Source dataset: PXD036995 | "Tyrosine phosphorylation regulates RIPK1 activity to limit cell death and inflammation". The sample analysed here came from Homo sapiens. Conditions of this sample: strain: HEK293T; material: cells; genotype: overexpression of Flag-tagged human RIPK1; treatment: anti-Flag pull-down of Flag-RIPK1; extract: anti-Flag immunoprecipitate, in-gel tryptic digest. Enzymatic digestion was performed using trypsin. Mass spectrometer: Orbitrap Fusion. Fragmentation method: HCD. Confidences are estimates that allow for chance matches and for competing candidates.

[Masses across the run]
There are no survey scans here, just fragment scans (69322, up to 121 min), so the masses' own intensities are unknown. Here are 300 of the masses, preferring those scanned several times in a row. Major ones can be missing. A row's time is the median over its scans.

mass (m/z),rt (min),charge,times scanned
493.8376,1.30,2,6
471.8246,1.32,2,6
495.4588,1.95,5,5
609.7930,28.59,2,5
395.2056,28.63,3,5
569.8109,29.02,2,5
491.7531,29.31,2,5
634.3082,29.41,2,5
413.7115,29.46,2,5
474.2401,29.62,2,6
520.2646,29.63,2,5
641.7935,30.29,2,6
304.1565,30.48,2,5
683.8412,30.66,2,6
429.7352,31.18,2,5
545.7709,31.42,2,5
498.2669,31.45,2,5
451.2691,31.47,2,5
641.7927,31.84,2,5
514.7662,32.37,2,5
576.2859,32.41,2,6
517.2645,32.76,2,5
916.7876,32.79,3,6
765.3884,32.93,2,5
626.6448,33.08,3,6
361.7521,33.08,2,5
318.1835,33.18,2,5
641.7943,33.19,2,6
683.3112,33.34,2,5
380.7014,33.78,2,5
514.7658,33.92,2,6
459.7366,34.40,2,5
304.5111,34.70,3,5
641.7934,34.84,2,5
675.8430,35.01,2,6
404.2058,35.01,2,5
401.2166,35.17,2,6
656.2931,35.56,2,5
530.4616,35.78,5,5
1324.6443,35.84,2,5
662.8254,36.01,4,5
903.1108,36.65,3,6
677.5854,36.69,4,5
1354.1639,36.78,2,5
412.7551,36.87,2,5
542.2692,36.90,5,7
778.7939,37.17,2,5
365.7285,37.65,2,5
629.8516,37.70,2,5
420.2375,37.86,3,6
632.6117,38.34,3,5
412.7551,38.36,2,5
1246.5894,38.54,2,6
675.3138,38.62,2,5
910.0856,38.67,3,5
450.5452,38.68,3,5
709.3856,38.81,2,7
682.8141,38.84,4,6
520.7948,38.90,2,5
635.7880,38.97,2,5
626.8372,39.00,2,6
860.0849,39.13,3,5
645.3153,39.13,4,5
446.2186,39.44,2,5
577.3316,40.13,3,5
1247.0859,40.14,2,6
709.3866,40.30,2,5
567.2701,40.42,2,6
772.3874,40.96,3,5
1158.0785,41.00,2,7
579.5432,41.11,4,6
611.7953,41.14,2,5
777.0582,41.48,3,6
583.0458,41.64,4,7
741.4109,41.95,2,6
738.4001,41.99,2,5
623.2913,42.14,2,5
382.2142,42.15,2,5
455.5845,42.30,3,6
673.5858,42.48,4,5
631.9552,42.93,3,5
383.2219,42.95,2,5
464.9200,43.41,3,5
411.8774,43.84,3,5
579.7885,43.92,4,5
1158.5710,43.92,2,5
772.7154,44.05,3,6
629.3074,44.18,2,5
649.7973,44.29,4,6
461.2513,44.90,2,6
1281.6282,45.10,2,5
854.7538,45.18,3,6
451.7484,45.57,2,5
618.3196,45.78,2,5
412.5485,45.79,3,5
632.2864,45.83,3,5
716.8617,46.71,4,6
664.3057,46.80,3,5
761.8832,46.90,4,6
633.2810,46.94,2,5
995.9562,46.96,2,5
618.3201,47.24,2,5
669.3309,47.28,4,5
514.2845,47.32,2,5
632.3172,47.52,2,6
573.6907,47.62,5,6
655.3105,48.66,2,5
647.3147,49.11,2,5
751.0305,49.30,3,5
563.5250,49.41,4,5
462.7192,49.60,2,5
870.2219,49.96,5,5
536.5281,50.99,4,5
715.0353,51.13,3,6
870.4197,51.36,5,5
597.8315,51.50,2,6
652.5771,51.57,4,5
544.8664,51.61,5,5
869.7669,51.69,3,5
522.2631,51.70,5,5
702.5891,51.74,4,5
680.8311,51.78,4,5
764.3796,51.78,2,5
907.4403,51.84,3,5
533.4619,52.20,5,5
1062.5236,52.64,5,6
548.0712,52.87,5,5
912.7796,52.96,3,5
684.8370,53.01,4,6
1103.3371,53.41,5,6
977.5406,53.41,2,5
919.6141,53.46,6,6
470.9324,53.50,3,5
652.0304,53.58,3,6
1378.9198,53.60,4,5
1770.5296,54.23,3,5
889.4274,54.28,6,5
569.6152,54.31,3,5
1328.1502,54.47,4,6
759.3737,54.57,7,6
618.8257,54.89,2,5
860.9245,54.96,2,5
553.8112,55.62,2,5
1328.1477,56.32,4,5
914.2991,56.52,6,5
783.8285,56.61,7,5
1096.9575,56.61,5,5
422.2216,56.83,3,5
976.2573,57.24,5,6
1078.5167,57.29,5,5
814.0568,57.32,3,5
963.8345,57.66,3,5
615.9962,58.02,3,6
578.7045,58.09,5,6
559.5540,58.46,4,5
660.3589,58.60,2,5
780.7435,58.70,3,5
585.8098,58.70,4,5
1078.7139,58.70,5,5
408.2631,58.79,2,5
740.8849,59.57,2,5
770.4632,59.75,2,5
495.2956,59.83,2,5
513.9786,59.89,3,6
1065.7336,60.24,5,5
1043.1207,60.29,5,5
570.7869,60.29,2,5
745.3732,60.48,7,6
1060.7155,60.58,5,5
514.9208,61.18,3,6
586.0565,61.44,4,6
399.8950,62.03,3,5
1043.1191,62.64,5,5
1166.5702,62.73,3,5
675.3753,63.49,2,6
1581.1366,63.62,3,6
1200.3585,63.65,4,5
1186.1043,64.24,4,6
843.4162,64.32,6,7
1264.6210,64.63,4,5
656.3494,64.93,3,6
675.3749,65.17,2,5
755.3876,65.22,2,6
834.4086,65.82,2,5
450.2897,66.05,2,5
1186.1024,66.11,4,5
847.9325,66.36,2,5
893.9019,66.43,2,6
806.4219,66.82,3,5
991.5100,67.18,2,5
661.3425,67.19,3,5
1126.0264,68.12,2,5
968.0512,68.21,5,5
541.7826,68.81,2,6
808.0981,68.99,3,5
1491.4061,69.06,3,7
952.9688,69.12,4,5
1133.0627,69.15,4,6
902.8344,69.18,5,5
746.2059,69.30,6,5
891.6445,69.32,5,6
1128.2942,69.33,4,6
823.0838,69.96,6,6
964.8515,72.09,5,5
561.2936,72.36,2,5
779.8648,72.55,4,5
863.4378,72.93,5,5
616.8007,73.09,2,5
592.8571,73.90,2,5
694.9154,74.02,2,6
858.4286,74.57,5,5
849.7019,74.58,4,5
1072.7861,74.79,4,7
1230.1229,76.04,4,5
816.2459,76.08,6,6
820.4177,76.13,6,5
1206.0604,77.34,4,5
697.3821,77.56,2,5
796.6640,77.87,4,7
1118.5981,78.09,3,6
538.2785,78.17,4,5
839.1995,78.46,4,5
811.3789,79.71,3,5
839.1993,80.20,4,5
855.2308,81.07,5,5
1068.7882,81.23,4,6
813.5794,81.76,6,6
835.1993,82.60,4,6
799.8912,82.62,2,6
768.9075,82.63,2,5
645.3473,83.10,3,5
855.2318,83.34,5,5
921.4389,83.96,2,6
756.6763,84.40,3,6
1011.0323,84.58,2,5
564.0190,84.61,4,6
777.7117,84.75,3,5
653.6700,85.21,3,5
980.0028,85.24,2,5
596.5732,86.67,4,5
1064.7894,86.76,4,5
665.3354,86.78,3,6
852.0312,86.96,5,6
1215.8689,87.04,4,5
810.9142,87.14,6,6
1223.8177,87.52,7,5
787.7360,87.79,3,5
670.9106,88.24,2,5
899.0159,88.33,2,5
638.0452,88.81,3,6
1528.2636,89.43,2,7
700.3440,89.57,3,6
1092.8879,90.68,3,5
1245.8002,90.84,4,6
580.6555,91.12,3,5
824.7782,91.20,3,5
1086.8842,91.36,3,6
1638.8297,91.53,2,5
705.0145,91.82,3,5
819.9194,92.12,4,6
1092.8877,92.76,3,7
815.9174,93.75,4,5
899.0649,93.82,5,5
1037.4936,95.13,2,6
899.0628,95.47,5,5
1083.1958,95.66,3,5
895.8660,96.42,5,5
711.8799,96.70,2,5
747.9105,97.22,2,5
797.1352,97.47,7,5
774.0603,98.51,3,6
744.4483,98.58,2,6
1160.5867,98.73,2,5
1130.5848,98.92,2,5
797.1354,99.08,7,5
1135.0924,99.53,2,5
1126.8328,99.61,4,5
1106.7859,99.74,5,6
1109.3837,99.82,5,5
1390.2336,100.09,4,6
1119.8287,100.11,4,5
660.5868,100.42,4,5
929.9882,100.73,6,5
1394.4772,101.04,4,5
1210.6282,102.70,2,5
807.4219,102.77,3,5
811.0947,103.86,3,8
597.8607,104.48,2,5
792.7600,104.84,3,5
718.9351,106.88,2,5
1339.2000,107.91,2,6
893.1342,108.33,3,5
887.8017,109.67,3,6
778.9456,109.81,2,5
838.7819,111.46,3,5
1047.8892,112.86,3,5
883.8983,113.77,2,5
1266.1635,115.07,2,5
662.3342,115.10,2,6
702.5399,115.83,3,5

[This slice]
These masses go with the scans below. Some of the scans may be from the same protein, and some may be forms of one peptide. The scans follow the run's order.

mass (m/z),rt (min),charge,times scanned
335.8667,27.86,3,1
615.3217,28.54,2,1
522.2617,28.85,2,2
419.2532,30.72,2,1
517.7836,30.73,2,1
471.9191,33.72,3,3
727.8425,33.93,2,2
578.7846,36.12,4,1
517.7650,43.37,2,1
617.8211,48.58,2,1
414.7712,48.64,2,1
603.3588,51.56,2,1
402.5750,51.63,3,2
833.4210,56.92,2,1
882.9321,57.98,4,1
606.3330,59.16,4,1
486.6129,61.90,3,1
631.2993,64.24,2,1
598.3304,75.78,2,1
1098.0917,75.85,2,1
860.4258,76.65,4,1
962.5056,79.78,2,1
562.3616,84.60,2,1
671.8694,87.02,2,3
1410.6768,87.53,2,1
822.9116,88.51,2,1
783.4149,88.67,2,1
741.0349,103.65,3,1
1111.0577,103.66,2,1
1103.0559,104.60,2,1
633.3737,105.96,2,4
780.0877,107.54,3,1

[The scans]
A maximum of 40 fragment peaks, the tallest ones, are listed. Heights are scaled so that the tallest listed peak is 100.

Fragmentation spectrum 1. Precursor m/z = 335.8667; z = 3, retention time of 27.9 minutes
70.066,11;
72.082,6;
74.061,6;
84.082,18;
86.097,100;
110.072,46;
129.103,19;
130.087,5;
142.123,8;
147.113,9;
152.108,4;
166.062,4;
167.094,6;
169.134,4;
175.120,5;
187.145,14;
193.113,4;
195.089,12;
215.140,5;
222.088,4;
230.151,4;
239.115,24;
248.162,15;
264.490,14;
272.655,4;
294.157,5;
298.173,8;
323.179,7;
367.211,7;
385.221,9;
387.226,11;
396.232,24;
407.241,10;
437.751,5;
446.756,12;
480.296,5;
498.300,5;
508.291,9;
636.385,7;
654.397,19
Sequence: LTHGVLHTK (99%)
Protein: 5'-3' exonuclease PLD3 (PLD3, Q8IV08)
Peak assignments: 86.097: immonium L/I; 110.072: immonium H; 239.115: internal TH; 396.232: y7++; 129.103: y1-H2O; 654.397: y6; 84.082: immonium K-NH3; 248.162: y2; 264.490: y7+++; 187.145: a2; 446.756: y8++; 195.089: internal HG; 387.226: y7-H2O++; 407.241: internal HGVL; 147.113: y1; 508.291: b5; 385.221: y3; 298.173: y8+++; 367.211: y3-H2O; 636.385: y6-H2O; 72.082: immonium V; 74.061: y1++; 167.094: internal HG-CO; 130.087: y1-NH3; 294.157: internal HGV; 215.140: b2; 480.296: y4-H2O; 437.751: y8-H2O++; 193.113: y3++; 230.151: y2-H2O

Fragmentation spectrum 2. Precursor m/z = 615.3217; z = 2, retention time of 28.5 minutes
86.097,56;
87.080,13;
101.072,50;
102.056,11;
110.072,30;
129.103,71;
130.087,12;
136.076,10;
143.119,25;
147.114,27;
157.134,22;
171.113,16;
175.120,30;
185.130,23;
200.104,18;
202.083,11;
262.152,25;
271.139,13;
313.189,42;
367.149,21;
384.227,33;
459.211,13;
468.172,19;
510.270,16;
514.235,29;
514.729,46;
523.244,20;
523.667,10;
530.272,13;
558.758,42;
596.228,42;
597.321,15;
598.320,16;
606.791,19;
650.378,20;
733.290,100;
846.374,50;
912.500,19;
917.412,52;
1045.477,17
Sequence: AVM[Oxidation]SNLSAHGVK (90%)
Protein: Stalled ribosome sensor GCN1 (GCN1, Q92616)
Peak assignments: 129.103: y1-H2O; 86.097: immonium L/I; 110.072: immonium H; 147.114: y1; 143.119: a2; 912.500: y9; 171.113: b2; 598.320: y6; 530.272: y10++; 130.087: y1-NH3

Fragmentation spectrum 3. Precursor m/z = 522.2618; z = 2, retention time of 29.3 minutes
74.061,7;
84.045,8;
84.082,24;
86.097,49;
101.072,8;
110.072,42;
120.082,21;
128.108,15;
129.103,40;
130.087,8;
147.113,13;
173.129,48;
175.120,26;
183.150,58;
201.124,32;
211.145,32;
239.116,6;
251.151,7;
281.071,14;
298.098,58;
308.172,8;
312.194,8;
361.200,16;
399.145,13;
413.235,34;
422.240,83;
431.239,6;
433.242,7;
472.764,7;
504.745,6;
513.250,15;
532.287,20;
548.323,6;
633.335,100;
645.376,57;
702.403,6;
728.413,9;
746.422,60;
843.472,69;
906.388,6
Sequence: C[Carbamidomethyl]HTPPLYR (75%) / something unlisted (25%)
Protein: Large ribosomal subunit protein eL20 (RPL18A, Q02543), if the peptide is right
Peak assignments: 746.422: y6; 298.098: b2; 645.376: y5; 86.097: immonium L/I; 110.072: immonium H; 175.120: y1; 513.250: p-H2O++; 399.145: b3; 728.413: y6-H2O; 433.242: y7-H2O++; 74.061: immonium T; 548.323: y4

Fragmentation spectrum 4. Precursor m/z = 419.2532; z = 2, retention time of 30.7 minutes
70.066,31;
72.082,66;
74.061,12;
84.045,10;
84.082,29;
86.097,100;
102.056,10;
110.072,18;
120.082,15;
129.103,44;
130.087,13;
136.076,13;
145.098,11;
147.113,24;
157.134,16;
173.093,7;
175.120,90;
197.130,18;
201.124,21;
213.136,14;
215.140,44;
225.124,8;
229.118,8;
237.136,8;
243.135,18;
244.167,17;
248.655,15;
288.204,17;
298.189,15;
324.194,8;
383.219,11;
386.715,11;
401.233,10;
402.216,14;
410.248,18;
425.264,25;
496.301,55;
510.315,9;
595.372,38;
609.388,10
Sequence: ELVAHLR (99%)
Protein: Gamma-tubulin complex component 2 (TUBGCP2, Q9BSJ2)
Peak assignments: 86.097: immonium L/I; 175.120: y1; 72.082: immonium V; 496.301: y4; 215.140: a2; 595.372: y5; 425.264: y3; 410.248: p-H2O++; 243.135: b2; 110.072: immonium H; 288.204: y2; 298.189: y5++; 248.655: y4++; 102.056: a1; 84.045: immonium E-H2O; 324.194: b3-H2O; 225.124: b2-H2O

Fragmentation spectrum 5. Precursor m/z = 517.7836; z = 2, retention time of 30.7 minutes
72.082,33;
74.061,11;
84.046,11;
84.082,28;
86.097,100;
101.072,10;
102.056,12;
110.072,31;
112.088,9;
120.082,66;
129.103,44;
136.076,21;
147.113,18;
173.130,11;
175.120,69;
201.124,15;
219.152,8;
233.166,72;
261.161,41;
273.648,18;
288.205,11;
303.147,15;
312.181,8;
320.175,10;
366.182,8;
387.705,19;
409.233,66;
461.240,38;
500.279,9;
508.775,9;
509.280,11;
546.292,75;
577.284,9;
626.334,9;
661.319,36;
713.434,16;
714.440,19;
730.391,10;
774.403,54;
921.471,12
Sequence: LFLDHPHR (99%)
Protein: Stalled ribosome sensor GCN1 (GCN1, Q92616)
Peak assignments: 86.097: immonium L/I; 546.292: y4; 233.166: a2; 175.120: y1; 120.082: immonium F; 409.233: y3; 774.403: y6; 261.161: b2; 461.240: y7++; 661.319: y5; 110.072: immonium H; 387.705: y6++; 273.648: y4++; 921.471: y7; 509.280: p-H2O++ isotope; 508.775: p-H2O++; 626.334: b5; 112.088: immonium R-NH3; 312.181: y2

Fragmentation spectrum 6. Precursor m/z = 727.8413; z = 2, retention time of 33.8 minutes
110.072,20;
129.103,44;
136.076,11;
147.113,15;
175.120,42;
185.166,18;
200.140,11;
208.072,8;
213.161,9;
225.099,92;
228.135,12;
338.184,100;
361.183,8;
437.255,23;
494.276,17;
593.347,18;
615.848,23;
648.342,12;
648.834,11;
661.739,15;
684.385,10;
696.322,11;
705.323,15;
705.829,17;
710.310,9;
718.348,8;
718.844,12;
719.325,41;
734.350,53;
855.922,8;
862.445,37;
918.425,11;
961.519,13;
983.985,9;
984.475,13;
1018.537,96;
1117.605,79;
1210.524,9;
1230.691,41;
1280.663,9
Sequence: not identified
Seems to contain ions of: SHLVGVKPFEADR (2+, m/z 727.90): 175.120: y1; 225.099: b2; 338.184: b3; 361.183: y3; 734.350: y6; 862.445: y7; 1018.537: y9; 1117.605: y10; 1230.691: y11; 1280.663: b12

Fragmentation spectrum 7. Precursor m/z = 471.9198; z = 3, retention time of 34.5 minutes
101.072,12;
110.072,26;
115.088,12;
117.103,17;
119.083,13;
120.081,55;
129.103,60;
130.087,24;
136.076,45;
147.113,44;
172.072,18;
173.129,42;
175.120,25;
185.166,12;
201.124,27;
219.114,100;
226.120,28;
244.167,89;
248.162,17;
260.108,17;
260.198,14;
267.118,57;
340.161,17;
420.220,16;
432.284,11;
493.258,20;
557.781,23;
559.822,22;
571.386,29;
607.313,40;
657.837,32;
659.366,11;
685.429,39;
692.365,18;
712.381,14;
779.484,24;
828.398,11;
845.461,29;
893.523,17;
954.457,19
Sequence: YMPQNPHIIATK isolated at M+1 (90%)
Protein: Histone-binding protein RBBP7 (RBBP7, Q16576)
Peak assignments: 129.103: y1-H2O; 267.118: a2; 136.076: immonium Y; 147.113: y1; 110.072: immonium H; 779.484: y7; 130.087: y1-NH3; 559.822: y10++; 893.523: y8; 340.161: internal PQN; 248.162: y2; 101.072: immonium Q; 432.284: y4

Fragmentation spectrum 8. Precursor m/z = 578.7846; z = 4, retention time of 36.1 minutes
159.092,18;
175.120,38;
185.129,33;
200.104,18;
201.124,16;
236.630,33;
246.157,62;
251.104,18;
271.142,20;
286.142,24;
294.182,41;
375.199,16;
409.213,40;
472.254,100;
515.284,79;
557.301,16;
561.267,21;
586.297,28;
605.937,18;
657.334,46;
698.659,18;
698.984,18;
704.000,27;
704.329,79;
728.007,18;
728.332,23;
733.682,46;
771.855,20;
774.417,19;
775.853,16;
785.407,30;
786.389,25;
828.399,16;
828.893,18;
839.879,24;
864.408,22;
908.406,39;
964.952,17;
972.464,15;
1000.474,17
Sequence: SSPVN[Deamidated]NHHSPGQTPTLGQPEAR (40%) / SSPVNN[Deamidated]HHSPGQTPTLGQPEAR (40%) / SSPVNNHHSPGQ[Deamidated]TPTLGQPEAR (10%)
The doubt is over which residue is modified.
Protein: Centrosomal protein of 170 kDa (CEP170, Q5SW79) (or a close relative)
Peak assignments, assuming the first: 472.254: y4; 246.157: y2; 657.334: y6; 175.120: y1; 236.630: y4++; 771.855: b15++; 828.893: b16++ isotope; 375.199: y3; 828.399: b16++

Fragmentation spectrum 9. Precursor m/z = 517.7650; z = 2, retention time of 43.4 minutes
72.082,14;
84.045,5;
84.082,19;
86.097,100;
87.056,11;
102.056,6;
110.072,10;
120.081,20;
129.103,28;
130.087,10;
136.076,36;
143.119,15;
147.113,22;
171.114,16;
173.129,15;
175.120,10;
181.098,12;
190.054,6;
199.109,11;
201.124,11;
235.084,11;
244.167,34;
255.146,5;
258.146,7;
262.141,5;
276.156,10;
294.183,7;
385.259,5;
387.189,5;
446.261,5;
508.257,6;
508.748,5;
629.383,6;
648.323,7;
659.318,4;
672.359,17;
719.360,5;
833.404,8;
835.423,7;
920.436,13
Sequence: unknown

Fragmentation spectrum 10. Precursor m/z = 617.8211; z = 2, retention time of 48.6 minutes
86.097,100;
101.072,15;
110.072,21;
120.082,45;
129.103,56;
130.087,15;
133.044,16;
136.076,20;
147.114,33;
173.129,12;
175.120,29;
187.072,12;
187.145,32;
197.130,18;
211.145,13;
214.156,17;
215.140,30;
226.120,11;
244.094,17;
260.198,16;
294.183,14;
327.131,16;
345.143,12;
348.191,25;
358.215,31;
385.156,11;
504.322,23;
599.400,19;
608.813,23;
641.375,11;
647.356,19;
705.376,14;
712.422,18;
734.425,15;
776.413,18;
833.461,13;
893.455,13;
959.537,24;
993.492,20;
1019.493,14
Sequence: QLC[Carbamidomethyl]SVWISNK (99%)
Protein: Gamma-tubulin complex component 2 (TUBGCP2, Q9BSJ2)
Peak assignments: 86.097: immonium L/I; 129.103: y1-H2O; 147.114: y1; 348.191: y3; 608.813: p-H2O++; 993.492: y8; 647.356: y5; 214.156: a2; 133.044: immonium C(cam); 101.072: a1; 130.087: y1-NH3; 833.461: y7; 385.156: b3-NH3

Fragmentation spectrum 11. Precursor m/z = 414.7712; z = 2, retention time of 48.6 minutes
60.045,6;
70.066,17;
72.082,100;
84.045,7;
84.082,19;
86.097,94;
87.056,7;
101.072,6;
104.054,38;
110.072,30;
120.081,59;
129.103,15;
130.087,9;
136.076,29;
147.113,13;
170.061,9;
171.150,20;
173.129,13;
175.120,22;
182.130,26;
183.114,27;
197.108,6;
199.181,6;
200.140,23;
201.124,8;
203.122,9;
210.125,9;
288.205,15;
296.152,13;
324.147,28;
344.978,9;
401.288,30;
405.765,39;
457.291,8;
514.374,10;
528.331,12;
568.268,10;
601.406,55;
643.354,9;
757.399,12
Sequence: AKDLILR (70%) / something unlisted (30%)
Protein: Serine/threonine-protein kinase 38 (STK38, Q15208) (or a close relative), if the peptide is right
Peak assignments: 86.097: immonium L/I; 405.765: p-H2O++; 401.288: y3; 183.114: b2-NH3; 182.130: b2-H2O; 200.140: b2; 175.120: y1; 84.082: immonium K-NH3; 288.205: y2; 514.374: y4
Likely interfering peptide: HWPFMVVNDAGRPK (4+, m/z 414.22): 147.113: y1; 324.147: b2; 457.291: y4; 528.331: y5; 568.268: b4; 643.354: y6; 757.399: y7

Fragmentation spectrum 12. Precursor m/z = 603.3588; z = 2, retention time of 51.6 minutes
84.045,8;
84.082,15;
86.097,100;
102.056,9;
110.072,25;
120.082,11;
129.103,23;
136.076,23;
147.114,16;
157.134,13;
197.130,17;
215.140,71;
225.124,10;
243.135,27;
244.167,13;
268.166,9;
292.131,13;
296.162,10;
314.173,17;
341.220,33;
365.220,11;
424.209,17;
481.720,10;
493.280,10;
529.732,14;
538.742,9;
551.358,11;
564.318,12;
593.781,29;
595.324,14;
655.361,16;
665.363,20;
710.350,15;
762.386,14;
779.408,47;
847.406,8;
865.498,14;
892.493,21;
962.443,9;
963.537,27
Sequence: YQIHIPLPPK (99%)
Protein: 26S proteasome regulatory subunit 7 (PSMC2, P35998)
Peak assignments: 86.097: immonium L/I; 341.220: y3; 110.072: immonium H; 129.103: y1-H2O; 136.076: immonium Y; 655.361: b5; 147.114: y1; 84.082: immonium K-NH3; 865.498: b7; 244.167: y2; 292.131: b2; 551.358: y5; 84.045: immonium Q-NH3
Likely interfering peptide: ELALNTAQFAK (2+, m/z 603.33): 243.135: b2; 314.173: b3; 365.220: y3; 493.280: y4; 564.318: y5; 665.363: y6; 779.408: y7; 892.493: y8; 963.537: y9

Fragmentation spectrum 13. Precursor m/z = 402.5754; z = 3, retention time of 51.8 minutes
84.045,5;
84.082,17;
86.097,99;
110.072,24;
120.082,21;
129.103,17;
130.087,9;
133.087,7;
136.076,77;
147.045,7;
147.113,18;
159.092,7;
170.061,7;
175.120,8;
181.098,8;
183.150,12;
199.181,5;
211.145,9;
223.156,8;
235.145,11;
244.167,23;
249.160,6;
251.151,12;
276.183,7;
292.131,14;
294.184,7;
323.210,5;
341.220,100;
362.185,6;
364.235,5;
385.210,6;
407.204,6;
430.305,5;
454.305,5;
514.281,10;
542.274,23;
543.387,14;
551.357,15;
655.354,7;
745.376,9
The same neutral mass as scan 12, in a different charge state and at about the same time. Shared peaks include scan 12's b2, b5, y1, y2, y3 and y5.
Sequence: YQIHIPLPPK (99%)
Protein: 26S proteasome regulatory subunit 7 (PSMC2, P35998)
Peak assignments: 341.220: y3; 86.097: immonium L/I; 136.076: immonium Y; 110.072: immonium H; 542.274: b4; 244.167: y2; 147.113: y1; 129.103: y1-H2O; 84.082: immonium K-NH3; 551.357: y5; 292.131: b2; 183.150: internal IP-CO; 251.151: internal IH; 514.281: a4; 211.145: internal IP; 130.087: y1-NH3; 223.156: internal IH-CO; 276.183: y5++; 655.354: b5; 323.210: y3-H2O; 364.235: internal IHI; 84.045: immonium Q-NH3; 454.305: y4

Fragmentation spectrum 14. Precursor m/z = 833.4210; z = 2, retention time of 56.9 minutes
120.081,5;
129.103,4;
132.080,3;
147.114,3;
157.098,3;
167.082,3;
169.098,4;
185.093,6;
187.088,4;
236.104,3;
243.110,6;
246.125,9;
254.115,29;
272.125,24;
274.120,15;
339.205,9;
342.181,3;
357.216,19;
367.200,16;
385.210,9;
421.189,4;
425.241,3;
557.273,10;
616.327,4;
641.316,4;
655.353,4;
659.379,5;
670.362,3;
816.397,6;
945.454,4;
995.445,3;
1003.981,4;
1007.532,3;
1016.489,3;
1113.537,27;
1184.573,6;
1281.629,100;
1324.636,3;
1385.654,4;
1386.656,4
Sequence: PSSIPAPAEAEAWSPR (99%)
Protein: Interleukin-1 receptor-associated kinase 1 (IRAK1, P51617)
Peak assignments: 1281.629: y12; 254.115: b3-H2O; 1113.537: y10; 272.125: b3; 357.216: a4; 367.200: b4-H2O; 274.120: internal WS; 557.273: y10++; 246.125: internal WS-CO; 385.210: b4; 1184.573: y11; 816.397: y7; 185.093: b2; 169.098: internal PA; 641.316: y12++; 616.327: y5; 945.454: y8; 342.181: y3-NH3; 1016.489: y9; 157.098: a2; 167.082: b2-H2O

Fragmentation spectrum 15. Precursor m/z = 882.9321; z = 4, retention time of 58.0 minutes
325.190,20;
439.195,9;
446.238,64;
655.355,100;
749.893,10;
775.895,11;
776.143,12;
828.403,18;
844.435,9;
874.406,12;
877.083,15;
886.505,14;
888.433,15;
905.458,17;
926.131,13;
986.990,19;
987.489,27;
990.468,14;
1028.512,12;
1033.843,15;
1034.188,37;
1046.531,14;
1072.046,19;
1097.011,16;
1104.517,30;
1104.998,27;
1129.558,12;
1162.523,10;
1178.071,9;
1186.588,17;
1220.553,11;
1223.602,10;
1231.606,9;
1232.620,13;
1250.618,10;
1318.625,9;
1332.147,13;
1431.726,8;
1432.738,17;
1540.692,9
Sequence: none found

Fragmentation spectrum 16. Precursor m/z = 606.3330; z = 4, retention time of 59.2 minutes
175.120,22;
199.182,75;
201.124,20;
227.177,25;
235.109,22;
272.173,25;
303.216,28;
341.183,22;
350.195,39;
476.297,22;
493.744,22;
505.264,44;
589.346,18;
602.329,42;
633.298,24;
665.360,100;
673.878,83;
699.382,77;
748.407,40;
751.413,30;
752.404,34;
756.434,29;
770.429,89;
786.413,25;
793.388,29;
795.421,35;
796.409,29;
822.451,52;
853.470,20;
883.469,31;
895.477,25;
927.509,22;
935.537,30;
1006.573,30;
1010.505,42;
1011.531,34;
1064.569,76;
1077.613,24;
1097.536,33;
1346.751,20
Sequence: ARDIITAWHPPAPLPSPGTTAPR (90%)
Protein: Interleukin-1 receptor-associated kinase 1 (IRAK1, P51617)
Peak assignments: 665.360: b12++; 770.429: b14++; 699.382: y7; 1064.569: b9; 199.182: internal II-CO; 602.329: y6; 748.407: y15++; 350.195: y7++; 883.469: y9; 227.177: internal II; 786.413: y8; 272.173: y2; 175.120: y1; 927.509: b8; 853.470: b16-H2O++

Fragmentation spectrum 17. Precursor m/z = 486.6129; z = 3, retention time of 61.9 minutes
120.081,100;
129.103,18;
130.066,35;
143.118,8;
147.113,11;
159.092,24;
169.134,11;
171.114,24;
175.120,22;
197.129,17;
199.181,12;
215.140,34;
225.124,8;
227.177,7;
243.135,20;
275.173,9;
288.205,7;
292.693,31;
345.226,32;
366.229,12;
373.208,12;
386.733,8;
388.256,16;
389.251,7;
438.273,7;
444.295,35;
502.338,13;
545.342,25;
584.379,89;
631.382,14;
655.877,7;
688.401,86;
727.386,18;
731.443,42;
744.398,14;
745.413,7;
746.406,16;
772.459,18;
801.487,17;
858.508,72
Sequence: KLEQLDWTVGLR (99%)
Protein: Gem-associated protein 4 (GEMIN4, P57678)
Peak assignments: 444.295: y4; 345.226: y3; 545.342: y5; 159.092: immonium W; 175.120: y1; 288.205: y2
Likely interfering peptide: IGIGELITR (2+, m/z 486.30): 171.114: b2; 389.251: y3; 502.338: y4; 631.382: y5; 688.401: y6; 801.487: y7; 858.508: y8

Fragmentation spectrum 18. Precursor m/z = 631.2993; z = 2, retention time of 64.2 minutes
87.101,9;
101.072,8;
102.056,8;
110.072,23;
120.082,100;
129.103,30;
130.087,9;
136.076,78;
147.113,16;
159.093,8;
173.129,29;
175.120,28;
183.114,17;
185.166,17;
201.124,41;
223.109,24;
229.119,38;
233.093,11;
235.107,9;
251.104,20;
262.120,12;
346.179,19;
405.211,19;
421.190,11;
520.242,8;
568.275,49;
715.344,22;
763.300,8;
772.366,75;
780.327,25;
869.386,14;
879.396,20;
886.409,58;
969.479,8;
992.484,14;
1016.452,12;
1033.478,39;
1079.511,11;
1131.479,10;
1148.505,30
Sequence: LDFNGFYTER (99%)
Protein: Gamma-tubulin complex component 2 (TUBGCP2, Q9BSJ2)
Peak assignments: 120.082: immonium F; 136.076: immonium Y; 772.366: y6; 886.409: y7; 568.275: y4; 201.124: a2; 1033.478: y8; 229.119: b2; 1148.505: y9; 175.120: y1; 715.344: y5; 405.211: y3; 869.386: y7-NH3; 1016.452: y8-NH3; 262.120: internal FN; 1131.479: y9-NH3; 102.056: immonium E

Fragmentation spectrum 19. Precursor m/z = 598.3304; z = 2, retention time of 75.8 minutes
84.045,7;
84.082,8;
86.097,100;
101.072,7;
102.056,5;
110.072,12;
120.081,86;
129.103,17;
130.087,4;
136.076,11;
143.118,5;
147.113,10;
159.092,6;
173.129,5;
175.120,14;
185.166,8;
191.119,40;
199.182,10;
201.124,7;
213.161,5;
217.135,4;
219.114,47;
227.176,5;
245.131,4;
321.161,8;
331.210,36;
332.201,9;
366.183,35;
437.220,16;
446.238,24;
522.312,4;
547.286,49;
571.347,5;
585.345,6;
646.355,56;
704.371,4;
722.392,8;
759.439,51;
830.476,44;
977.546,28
Sequence: AFFALVTN[Deamidated]GVR (99%)
Protein: 5'-AMP-activated protein kinase subunit gamma-1 (PRKAG1, P54619)
Peak assignments: 86.097: immonium L/I; 120.081: immonium F; 646.355: y6; 759.439: y7; 547.286: y5; 219.114: b2; 830.476: y8; 191.119: a2; 331.210: y3; 366.183: b3; 977.546: y9; 446.238: y4; 437.220: b4; 175.120: y1; 332.201: internal FAL; 185.166: internal LV-CO; 201.124: internal VT; 173.129: internal VT-CO; 213.161: internal LV

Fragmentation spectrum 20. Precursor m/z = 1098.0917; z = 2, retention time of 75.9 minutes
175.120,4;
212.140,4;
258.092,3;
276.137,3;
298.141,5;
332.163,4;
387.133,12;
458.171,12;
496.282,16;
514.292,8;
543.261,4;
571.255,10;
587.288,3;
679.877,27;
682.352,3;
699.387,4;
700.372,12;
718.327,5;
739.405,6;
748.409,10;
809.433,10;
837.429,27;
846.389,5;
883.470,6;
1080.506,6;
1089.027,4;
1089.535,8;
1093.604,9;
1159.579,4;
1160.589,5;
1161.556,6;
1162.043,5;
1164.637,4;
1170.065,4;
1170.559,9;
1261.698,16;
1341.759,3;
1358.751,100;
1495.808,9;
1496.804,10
Compared with scan 16, the neutral mass is about 227.13 Da lighter. Recurring here: scan 16's y1, y7, y9 and y15++. Moved by the same mass: that scan's b8 to 700.372 (b6 here), b9 to 837.429 (b7 here).
Sequence: DIITAWHPPAPLPSPGTTAPR (90%)
Protein: Interleukin-1 receptor-associated kinase 1 (IRAK1, P51617)
Peak assignments: 1358.751: y14; 837.429: b7; 679.877: y14++; 1261.698: y13; 496.282: b5-H2O; 700.372: b6; 809.433: a7; 748.409: y15++; 1496.804: b14; 1495.808: y15; 1093.604: y11; 514.292: b5; 883.470: y9; 739.405: y15-H2O++; 1164.637: y12; 175.120: y1; 699.387: y7; 682.352: b6-H2O

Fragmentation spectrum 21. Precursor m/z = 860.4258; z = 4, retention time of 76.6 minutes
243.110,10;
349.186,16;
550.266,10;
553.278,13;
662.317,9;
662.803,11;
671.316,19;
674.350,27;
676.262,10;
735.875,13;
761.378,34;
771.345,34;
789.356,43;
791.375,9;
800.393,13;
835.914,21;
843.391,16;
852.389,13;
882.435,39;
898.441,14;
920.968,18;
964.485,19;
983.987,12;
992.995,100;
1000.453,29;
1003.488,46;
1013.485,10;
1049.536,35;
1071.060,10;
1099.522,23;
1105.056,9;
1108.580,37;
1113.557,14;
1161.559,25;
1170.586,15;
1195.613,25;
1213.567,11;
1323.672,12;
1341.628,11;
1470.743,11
Sequence: SSHYGGSLPNVNQIGSGLAEFQSPLHSPLDSSR (99%)
Protein: CREB-regulated transcription coactivator 2 (CRTC2, Q53ET0)
Peak assignments: 992.995: y19++; 789.356: b8; 1108.580: y10; 1049.536: y20++; 761.378: y7; 771.345: b8-H2O; 1000.453: b10; 674.350: y6; 1195.613: y11; 1099.522: b11; 835.914: y15++; 671.316: b13++; 964.485: y18++; 920.968: y17++; 349.186: y3; 1170.586: y22++; 898.441: y8; 1113.557: y21++; 735.875: y13++; 553.278: internal PNVNQ; 800.393: y14++; 983.987: y19-H2O++; 1323.672: y12; 1470.743: y13; 1213.567: b12; 1341.628: b13; 662.803: b13-NH3++; 243.110: internal NQ; 550.266: b11++; 1105.056: y21-NH3++; 791.375: b16-NH3++

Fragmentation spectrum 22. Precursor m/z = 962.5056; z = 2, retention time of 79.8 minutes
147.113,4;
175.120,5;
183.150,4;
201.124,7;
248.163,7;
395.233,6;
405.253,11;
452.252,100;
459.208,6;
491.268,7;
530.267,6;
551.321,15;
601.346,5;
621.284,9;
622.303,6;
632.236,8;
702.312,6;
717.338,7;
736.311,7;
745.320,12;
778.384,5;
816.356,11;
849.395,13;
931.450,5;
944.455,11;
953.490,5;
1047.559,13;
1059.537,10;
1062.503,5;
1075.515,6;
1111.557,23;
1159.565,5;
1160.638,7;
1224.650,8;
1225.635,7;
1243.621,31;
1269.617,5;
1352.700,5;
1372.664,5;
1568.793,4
Sequence: SLEELQIGTYANIAM[Oxidation]VR (90%)
Protein: 5'-AMP-activated protein kinase subunit gamma-1 (PRKAG1, P54619)
Peak assignments: 1111.557: y10; 1047.559: y10-CH4SO; 1224.650: y11; 1160.638: y11-CH4SO; 201.124: b2; 459.208: b4; 953.490: y8; 1352.700: y12; 175.120: y1
Likely interfering peptide: ALDEVTSSQPPPLPPPPPPAQETQEPSPILDSEETR (4+, m/z 962.49): 621.284: y5; 736.311: y6; 849.395: y7; 1059.537: y9; 1243.621: y11; 1372.664: y12

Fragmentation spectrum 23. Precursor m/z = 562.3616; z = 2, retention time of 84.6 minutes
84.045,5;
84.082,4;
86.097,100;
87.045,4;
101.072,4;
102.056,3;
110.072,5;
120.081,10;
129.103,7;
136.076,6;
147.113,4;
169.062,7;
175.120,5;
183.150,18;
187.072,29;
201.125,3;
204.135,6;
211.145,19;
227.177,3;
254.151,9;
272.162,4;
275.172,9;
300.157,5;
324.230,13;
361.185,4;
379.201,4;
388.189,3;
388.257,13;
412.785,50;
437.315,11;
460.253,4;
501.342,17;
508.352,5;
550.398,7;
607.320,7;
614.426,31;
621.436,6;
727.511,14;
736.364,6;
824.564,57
Sequence: EGIPLIILAGK (99%)
Protein: Iron-responsive element-binding protein 2 (IREB2, P48200)
Peak assignments: 86.097: immonium L/I; 824.564: y8; 412.785: y8++; 614.426: y6; 187.072: b2; 211.145: internal IP; 183.150: internal IP-CO; 501.342: y5; 727.511: y7; 324.230: internal IPL; 388.257: y4; 437.315: internal IPLI; 275.172: y3; 550.398: internal PLIIL; 129.103: y1-H2O; 169.062: b2-H2O; 621.436: internal PLIILA; 204.135: y2; 84.045: immonium E-H2O; 300.157: b3; 379.201: b4-H2O; 84.082: immonium K-NH3; 272.162: a3; 147.113: y1; 102.056: a1; 227.177: internal LI

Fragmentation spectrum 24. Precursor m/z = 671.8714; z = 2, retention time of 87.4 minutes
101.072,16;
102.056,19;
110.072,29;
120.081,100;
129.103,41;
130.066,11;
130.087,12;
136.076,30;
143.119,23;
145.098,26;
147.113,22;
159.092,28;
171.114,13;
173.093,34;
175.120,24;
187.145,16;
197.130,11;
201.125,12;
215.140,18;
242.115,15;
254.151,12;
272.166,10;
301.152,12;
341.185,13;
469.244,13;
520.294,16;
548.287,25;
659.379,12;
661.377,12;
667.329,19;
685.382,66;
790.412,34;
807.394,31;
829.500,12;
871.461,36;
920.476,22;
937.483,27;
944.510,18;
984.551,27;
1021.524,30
Sequence: TASVLWPWINR (99%)
Protein: Interleukin-1 receptor-associated kinase 1 (IRAK1, P51617)
Peak assignments: 685.382: y5; 871.461: y6; 173.093: b2; 159.092: immonium W; 984.551: y7; 145.098: a2; 175.120: y1; 242.115: b3-H2O; 341.185: b4-H2O

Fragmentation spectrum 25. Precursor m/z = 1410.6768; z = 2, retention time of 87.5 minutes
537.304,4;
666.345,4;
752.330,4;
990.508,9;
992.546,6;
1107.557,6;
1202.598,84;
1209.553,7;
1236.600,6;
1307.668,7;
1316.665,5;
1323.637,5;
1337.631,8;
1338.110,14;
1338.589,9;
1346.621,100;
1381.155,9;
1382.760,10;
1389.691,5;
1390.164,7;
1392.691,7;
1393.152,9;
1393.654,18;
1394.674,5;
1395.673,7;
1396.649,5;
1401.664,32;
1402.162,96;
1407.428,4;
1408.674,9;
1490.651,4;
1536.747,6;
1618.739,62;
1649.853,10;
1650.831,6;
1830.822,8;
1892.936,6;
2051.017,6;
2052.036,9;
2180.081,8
Sequence: GYGSYIEGTGSVLQTAEDVQVENIYK (90%)
Protein: tRNA (cytosine(38)-C(5))-methyltransferase (TRDMT1, O14717)
Peak assignments: 1402.162: p-NH3++; 1401.664: p-H2O++; 1649.853: y14; 2052.036: y19 isotope; 1408.674: y12; 2180.081: y20; 1307.668: y11; 1395.673: b14-H2O isotope; 1892.936: y17; 992.546: y8; 1107.557: y9; 2051.017: y19; 1236.600: y10; 1536.747: y13; 1394.674: b14-H2O; 666.345: y5; 537.304: y4; 752.330: b7-H2O

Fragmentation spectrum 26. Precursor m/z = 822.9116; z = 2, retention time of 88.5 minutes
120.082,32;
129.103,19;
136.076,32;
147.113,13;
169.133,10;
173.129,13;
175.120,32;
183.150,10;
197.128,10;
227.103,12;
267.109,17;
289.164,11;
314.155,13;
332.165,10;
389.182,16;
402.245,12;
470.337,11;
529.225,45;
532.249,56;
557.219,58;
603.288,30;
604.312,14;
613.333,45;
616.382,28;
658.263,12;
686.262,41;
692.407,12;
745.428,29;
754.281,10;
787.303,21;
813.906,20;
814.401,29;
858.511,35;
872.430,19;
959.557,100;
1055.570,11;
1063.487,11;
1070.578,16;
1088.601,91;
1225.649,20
Sequence: C[Pyro-carbamidomethyl]YLHETLETIINR (70%) / something unlisted (30%)
Protein: 5'-AMP-activated protein kinase subunit gamma-1 (PRKAG1, P54619), if the peptide is right
Peak assignments: 959.557: y8; 1088.601: y9; 557.219: b4; 613.333: y10++; 529.225: a4; 686.262: b5; 858.511: y7; 175.120: y1; 136.076: immonium Y; 745.428: y6; 814.401: p-NH3++; 616.382: y5; 787.303: b6; 813.906: p-H2O++; 1225.649: y10; 267.109: internal HE; 1070.578: y9-H2O; 402.245: y3; 289.164: y2

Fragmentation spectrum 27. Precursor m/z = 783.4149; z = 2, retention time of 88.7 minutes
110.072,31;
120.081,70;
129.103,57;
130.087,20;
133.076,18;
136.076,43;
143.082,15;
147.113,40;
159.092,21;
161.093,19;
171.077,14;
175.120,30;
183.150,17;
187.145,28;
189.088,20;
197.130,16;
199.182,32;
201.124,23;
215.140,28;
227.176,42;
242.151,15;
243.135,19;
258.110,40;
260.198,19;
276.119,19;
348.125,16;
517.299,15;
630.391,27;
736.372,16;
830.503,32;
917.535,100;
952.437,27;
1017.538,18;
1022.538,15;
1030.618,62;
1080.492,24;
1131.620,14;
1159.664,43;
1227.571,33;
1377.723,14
Sequence: TSSMEISSILQELK (99%)
Protein: Centrosomal protein of 170 kDa (CEP170, Q5SW79) (or a close relative)
Peak assignments: 917.535: y8; 1030.618: y9; 129.103: y1-H2O; 1159.664: y10; 227.176: internal IL; 147.113: y1; 258.110: b3-H2O; 830.503: y7; 199.182: internal IL-CO; 215.140: internal EI-CO; 630.391: y5; 201.124: internal IS; 130.087: y1-NH3; 189.088: b2; 243.135: internal EI; 161.093: a2; 260.198: y2; 276.119: b3; 348.125: internal SME; 242.151: internal LQ; 517.299: y4; 171.077: b2-H2O

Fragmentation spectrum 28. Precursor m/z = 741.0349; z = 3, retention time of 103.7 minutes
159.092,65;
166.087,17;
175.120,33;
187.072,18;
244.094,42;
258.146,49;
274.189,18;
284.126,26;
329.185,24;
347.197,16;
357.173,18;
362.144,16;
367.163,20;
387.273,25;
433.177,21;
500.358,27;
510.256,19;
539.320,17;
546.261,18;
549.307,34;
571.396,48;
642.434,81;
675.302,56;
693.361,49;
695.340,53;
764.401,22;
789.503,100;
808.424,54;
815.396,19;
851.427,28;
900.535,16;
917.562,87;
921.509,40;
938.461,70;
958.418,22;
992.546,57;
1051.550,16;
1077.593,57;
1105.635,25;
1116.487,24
Sequence: no peptide assigned

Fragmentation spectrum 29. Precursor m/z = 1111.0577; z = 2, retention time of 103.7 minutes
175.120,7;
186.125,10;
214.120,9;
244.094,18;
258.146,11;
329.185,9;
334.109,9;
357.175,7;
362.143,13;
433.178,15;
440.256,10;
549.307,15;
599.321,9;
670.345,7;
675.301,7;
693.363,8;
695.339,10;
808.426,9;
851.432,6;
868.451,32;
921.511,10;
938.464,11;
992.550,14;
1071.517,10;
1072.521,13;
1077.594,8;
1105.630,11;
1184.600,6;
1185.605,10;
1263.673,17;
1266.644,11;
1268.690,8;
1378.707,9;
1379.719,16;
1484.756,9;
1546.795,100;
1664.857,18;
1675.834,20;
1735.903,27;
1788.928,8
Sequence: VM[Oxidation]DALEPADWC[Carbamidomethyl]QFAALIVR (90%)
Protein: Interleukin-1 receptor-associated kinase 1 (IRAK1, P51617)
Peak assignments: 1546.795: y13; 1675.834: y14; 1263.673: y10; 433.178: b4; 362.143: b3; 1378.707: y11; 334.109: internal M[Oxidation]DA; 1788.928: y15; 1077.594: y9; 675.301: b6; 175.120: y1
Likely interfering peptide: DAGIEPGPDTYLALLNAYAEK (2+, m/z 1111.05): 244.094: b3; 695.339: y6; 808.426: y7; 921.511: y8; 992.550: y9; 1105.630: y10; 1268.690: y11; 1735.903: y16

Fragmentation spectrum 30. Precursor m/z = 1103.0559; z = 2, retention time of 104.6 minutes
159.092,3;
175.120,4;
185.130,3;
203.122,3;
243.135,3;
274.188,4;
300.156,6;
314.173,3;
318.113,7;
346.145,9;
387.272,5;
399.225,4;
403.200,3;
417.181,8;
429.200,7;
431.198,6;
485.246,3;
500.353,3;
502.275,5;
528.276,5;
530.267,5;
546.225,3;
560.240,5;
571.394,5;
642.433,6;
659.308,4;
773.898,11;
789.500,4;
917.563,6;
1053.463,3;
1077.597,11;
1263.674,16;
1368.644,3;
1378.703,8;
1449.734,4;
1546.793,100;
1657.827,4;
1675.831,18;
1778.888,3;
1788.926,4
Compared with scan 29, the neutral mass is about 16.00 Da lighter. Recurring here: scan 29's y1, y9, y10, y11, y13, y14 and y15. Shifted by that mass: that scan's b3 to 346.145, b4 to 417.181, b6 to 659.308.
Sequence: VMDALEPADWC[Carbamidomethyl]QFAALIVR (99%)
Protein: Interleukin-1 receptor-associated kinase 1 (IRAK1, P51617)
Peak assignments: 1546.793: y13; 1675.831: y14; 1263.674: y10; 773.898: y13++; 1077.597: y9; 346.145: b3; 1378.703: y11; 417.181: b4; 318.113: internal MDA; 429.200: internal DALE; 431.198: internal MDAL; 642.433: y6; 917.563: y8; 300.156: internal DAL; 530.267: b5; 387.272: y3; 571.394: y5; 502.275: a5; 789.500: y7; 175.120: y1; 1788.926: y15; 274.188: y2; 1449.734: y12; 1657.827: y14-H2O; 659.308: b6; 185.130: internal AL; 203.122: a2; 314.173: internal ALE; 500.353: y4; 159.092: immonium W; 243.135: internal LE

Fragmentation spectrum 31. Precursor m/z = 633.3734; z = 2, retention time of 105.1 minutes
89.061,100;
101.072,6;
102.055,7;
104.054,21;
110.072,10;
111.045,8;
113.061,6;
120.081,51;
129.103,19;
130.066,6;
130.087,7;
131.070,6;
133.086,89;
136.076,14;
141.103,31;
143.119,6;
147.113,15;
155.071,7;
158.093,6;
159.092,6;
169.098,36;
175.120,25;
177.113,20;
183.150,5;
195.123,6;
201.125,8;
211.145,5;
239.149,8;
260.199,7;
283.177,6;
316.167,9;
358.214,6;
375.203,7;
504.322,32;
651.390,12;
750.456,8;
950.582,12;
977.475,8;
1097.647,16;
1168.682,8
Sequence: PAFSLVFPFLK (99%)
Protein: Stalled ribosome sensor GCN1 (GCN1, Q92616)
Peak assignments: 120.081: immonium F; 169.098: b2; 504.322: y4; 141.103: a2; 129.103: y1-H2O; 1097.647: y9; 147.113: y1; 651.390: y5; 950.582: y8; 316.167: b3; 750.456: y6; 1168.682: y10; 130.087: y1-NH3; 260.199: y2; 358.214: internal PFL

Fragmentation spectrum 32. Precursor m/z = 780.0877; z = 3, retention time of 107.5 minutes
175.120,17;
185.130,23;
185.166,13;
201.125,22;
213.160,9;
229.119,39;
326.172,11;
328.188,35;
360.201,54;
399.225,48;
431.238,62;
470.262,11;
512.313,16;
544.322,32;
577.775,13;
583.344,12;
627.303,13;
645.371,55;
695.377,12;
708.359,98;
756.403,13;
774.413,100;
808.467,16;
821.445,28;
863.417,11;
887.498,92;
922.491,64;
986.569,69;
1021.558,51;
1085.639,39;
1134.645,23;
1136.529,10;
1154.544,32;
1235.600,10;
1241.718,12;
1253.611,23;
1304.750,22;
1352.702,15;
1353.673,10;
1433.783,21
Sequence: LAVDTDTFSFGVVVLETLAGQR (99%)
Protein: Interleukin-1 receptor-associated kinase 1 (IRAK1, P51617)
Peak assignments: 774.413: y7; 887.498: y8; 986.569: y9; 431.238: y4; 645.371: y6; 360.201: y3; 399.225: b4; 1085.639: y10; 1154.544: b11; 544.322: y5; 185.130: b2; 1253.611: b12; 175.120: y1; 756.403: y7-H2O; 185.166: internal VL-CO; 1241.718: y12; 863.417: b8; 1235.600: b12-H2O; 1136.529: b11-H2O; 213.160: internal VL

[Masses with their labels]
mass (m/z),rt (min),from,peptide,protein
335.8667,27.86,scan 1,LTHGVLHTK,PLD3
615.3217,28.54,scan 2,AVM[Oxidation]SNLSAHGVK,GCN1
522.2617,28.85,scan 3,C[Carbamidomethyl]HTPPLYR (uncertain),"RPL18A, if the peptide is right"
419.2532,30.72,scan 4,ELVAHLR,TUBGCP2
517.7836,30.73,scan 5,LFLDHPHR,GCN1
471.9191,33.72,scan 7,YMPQNPHIIATK isolated at M+1,RBBP7
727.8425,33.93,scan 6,unknown,-
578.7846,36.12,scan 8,SSPVN[Deamidated]NHHSPGQTPTLGQPEAR (site uncertain),CEP170 (or a close relative)
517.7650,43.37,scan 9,unknown,-
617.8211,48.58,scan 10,QLC[Carbamidomethyl]SVWISNK,TUBGCP2
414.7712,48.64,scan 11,AKDLILR (uncertain),"STK38 (or a close relative), if the peptide is right"
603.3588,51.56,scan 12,YQIHIPLPPK,PSMC2
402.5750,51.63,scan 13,YQIHIPLPPK,PSMC2
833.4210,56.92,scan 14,PSSIPAPAEAEAWSPR,IRAK1
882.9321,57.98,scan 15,unknown,-
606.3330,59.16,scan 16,ARDIITAWHPPAPLPSPGTTAPR,IRAK1
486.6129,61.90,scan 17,KLEQLDWTVGLR,GEMIN4
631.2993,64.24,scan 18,LDFNGFYTER,TUBGCP2
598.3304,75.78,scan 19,AFFALVTN[Deamidated]GVR,PRKAG1
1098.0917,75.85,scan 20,DIITAWHPPAPLPSPGTTAPR,IRAK1
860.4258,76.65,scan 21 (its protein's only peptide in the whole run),SSHYGGSLPNVNQIGSGLAEFQSPLHSPLDSSR,CRTC2 (rests on one peptide)
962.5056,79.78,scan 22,SLEELQIGTYANIAM[Oxidation]VR,PRKAG1
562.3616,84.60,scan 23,EGIPLIILAGK,IREB2
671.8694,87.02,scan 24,TASVLWPWINR,IRAK1
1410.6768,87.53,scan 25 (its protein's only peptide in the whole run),GYGSYIEGTGSVLQTAEDVQVENIYK,TRDMT1 (rests on one peptide)
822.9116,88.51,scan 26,C[Pyro-carbamidomethyl]YLHETLETIINR (uncertain),"PRKAG1, if the peptide is right"
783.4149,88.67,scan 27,TSSMEISSILQELK,CEP170 (or a close relative)
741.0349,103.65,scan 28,unknown,-
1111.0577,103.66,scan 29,VM[Oxidation]DALEPADWC[Carbamidomethyl]QFAALIVR,IRAK1
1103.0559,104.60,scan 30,VMDALEPADWC[Carbamidomethyl]QFAALIVR,IRAK1
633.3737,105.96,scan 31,PAFSLVFPFLK,GCN1
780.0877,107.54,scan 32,LAVDTDTFSFGVVVLETLAGQR,IRAK1

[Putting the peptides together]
- Scans 2, 5 and 31: 3 peptides of Stalled ribosome sensor GCN1 (GCN1, Q92616). These scans cover residues 549-556, 976-986 and 1485-1496 of its 2671 residues.
- Scans 4, 10 and 18: 3 peptides of Gamma-tubulin complex component 2 (TUBGCP2, Q9BSJ2). These scans cover residues 508-514, 654-663 and 859-868 of its 902 residues.
- Scans 8 and 27: 2 peptides of Centrosomal protein of 170 kDa (CEP170, Q5SW79). These scans cover residues 1468-1481 and 1521-1542 of its 1584 residues. Each could also come from a close relative.
- Scans 14, 16, 20, 24, 29, 30 and 32: 6 peptides of Interleukin-1 receptor-associated kinase 1 (IRAK1, P51617). These scans cover residues 33-51, 66-76, 95-133 and 401-422 of its 712 residues.
- Scans 19 and 22: 2 peptides of 5'-AMP-activated protein kinase subunit gamma-1 (PRKAG1, P54619). These scans cover residues 60-70 and 192-208 of its 331 residues. Scan 26 may belong here too.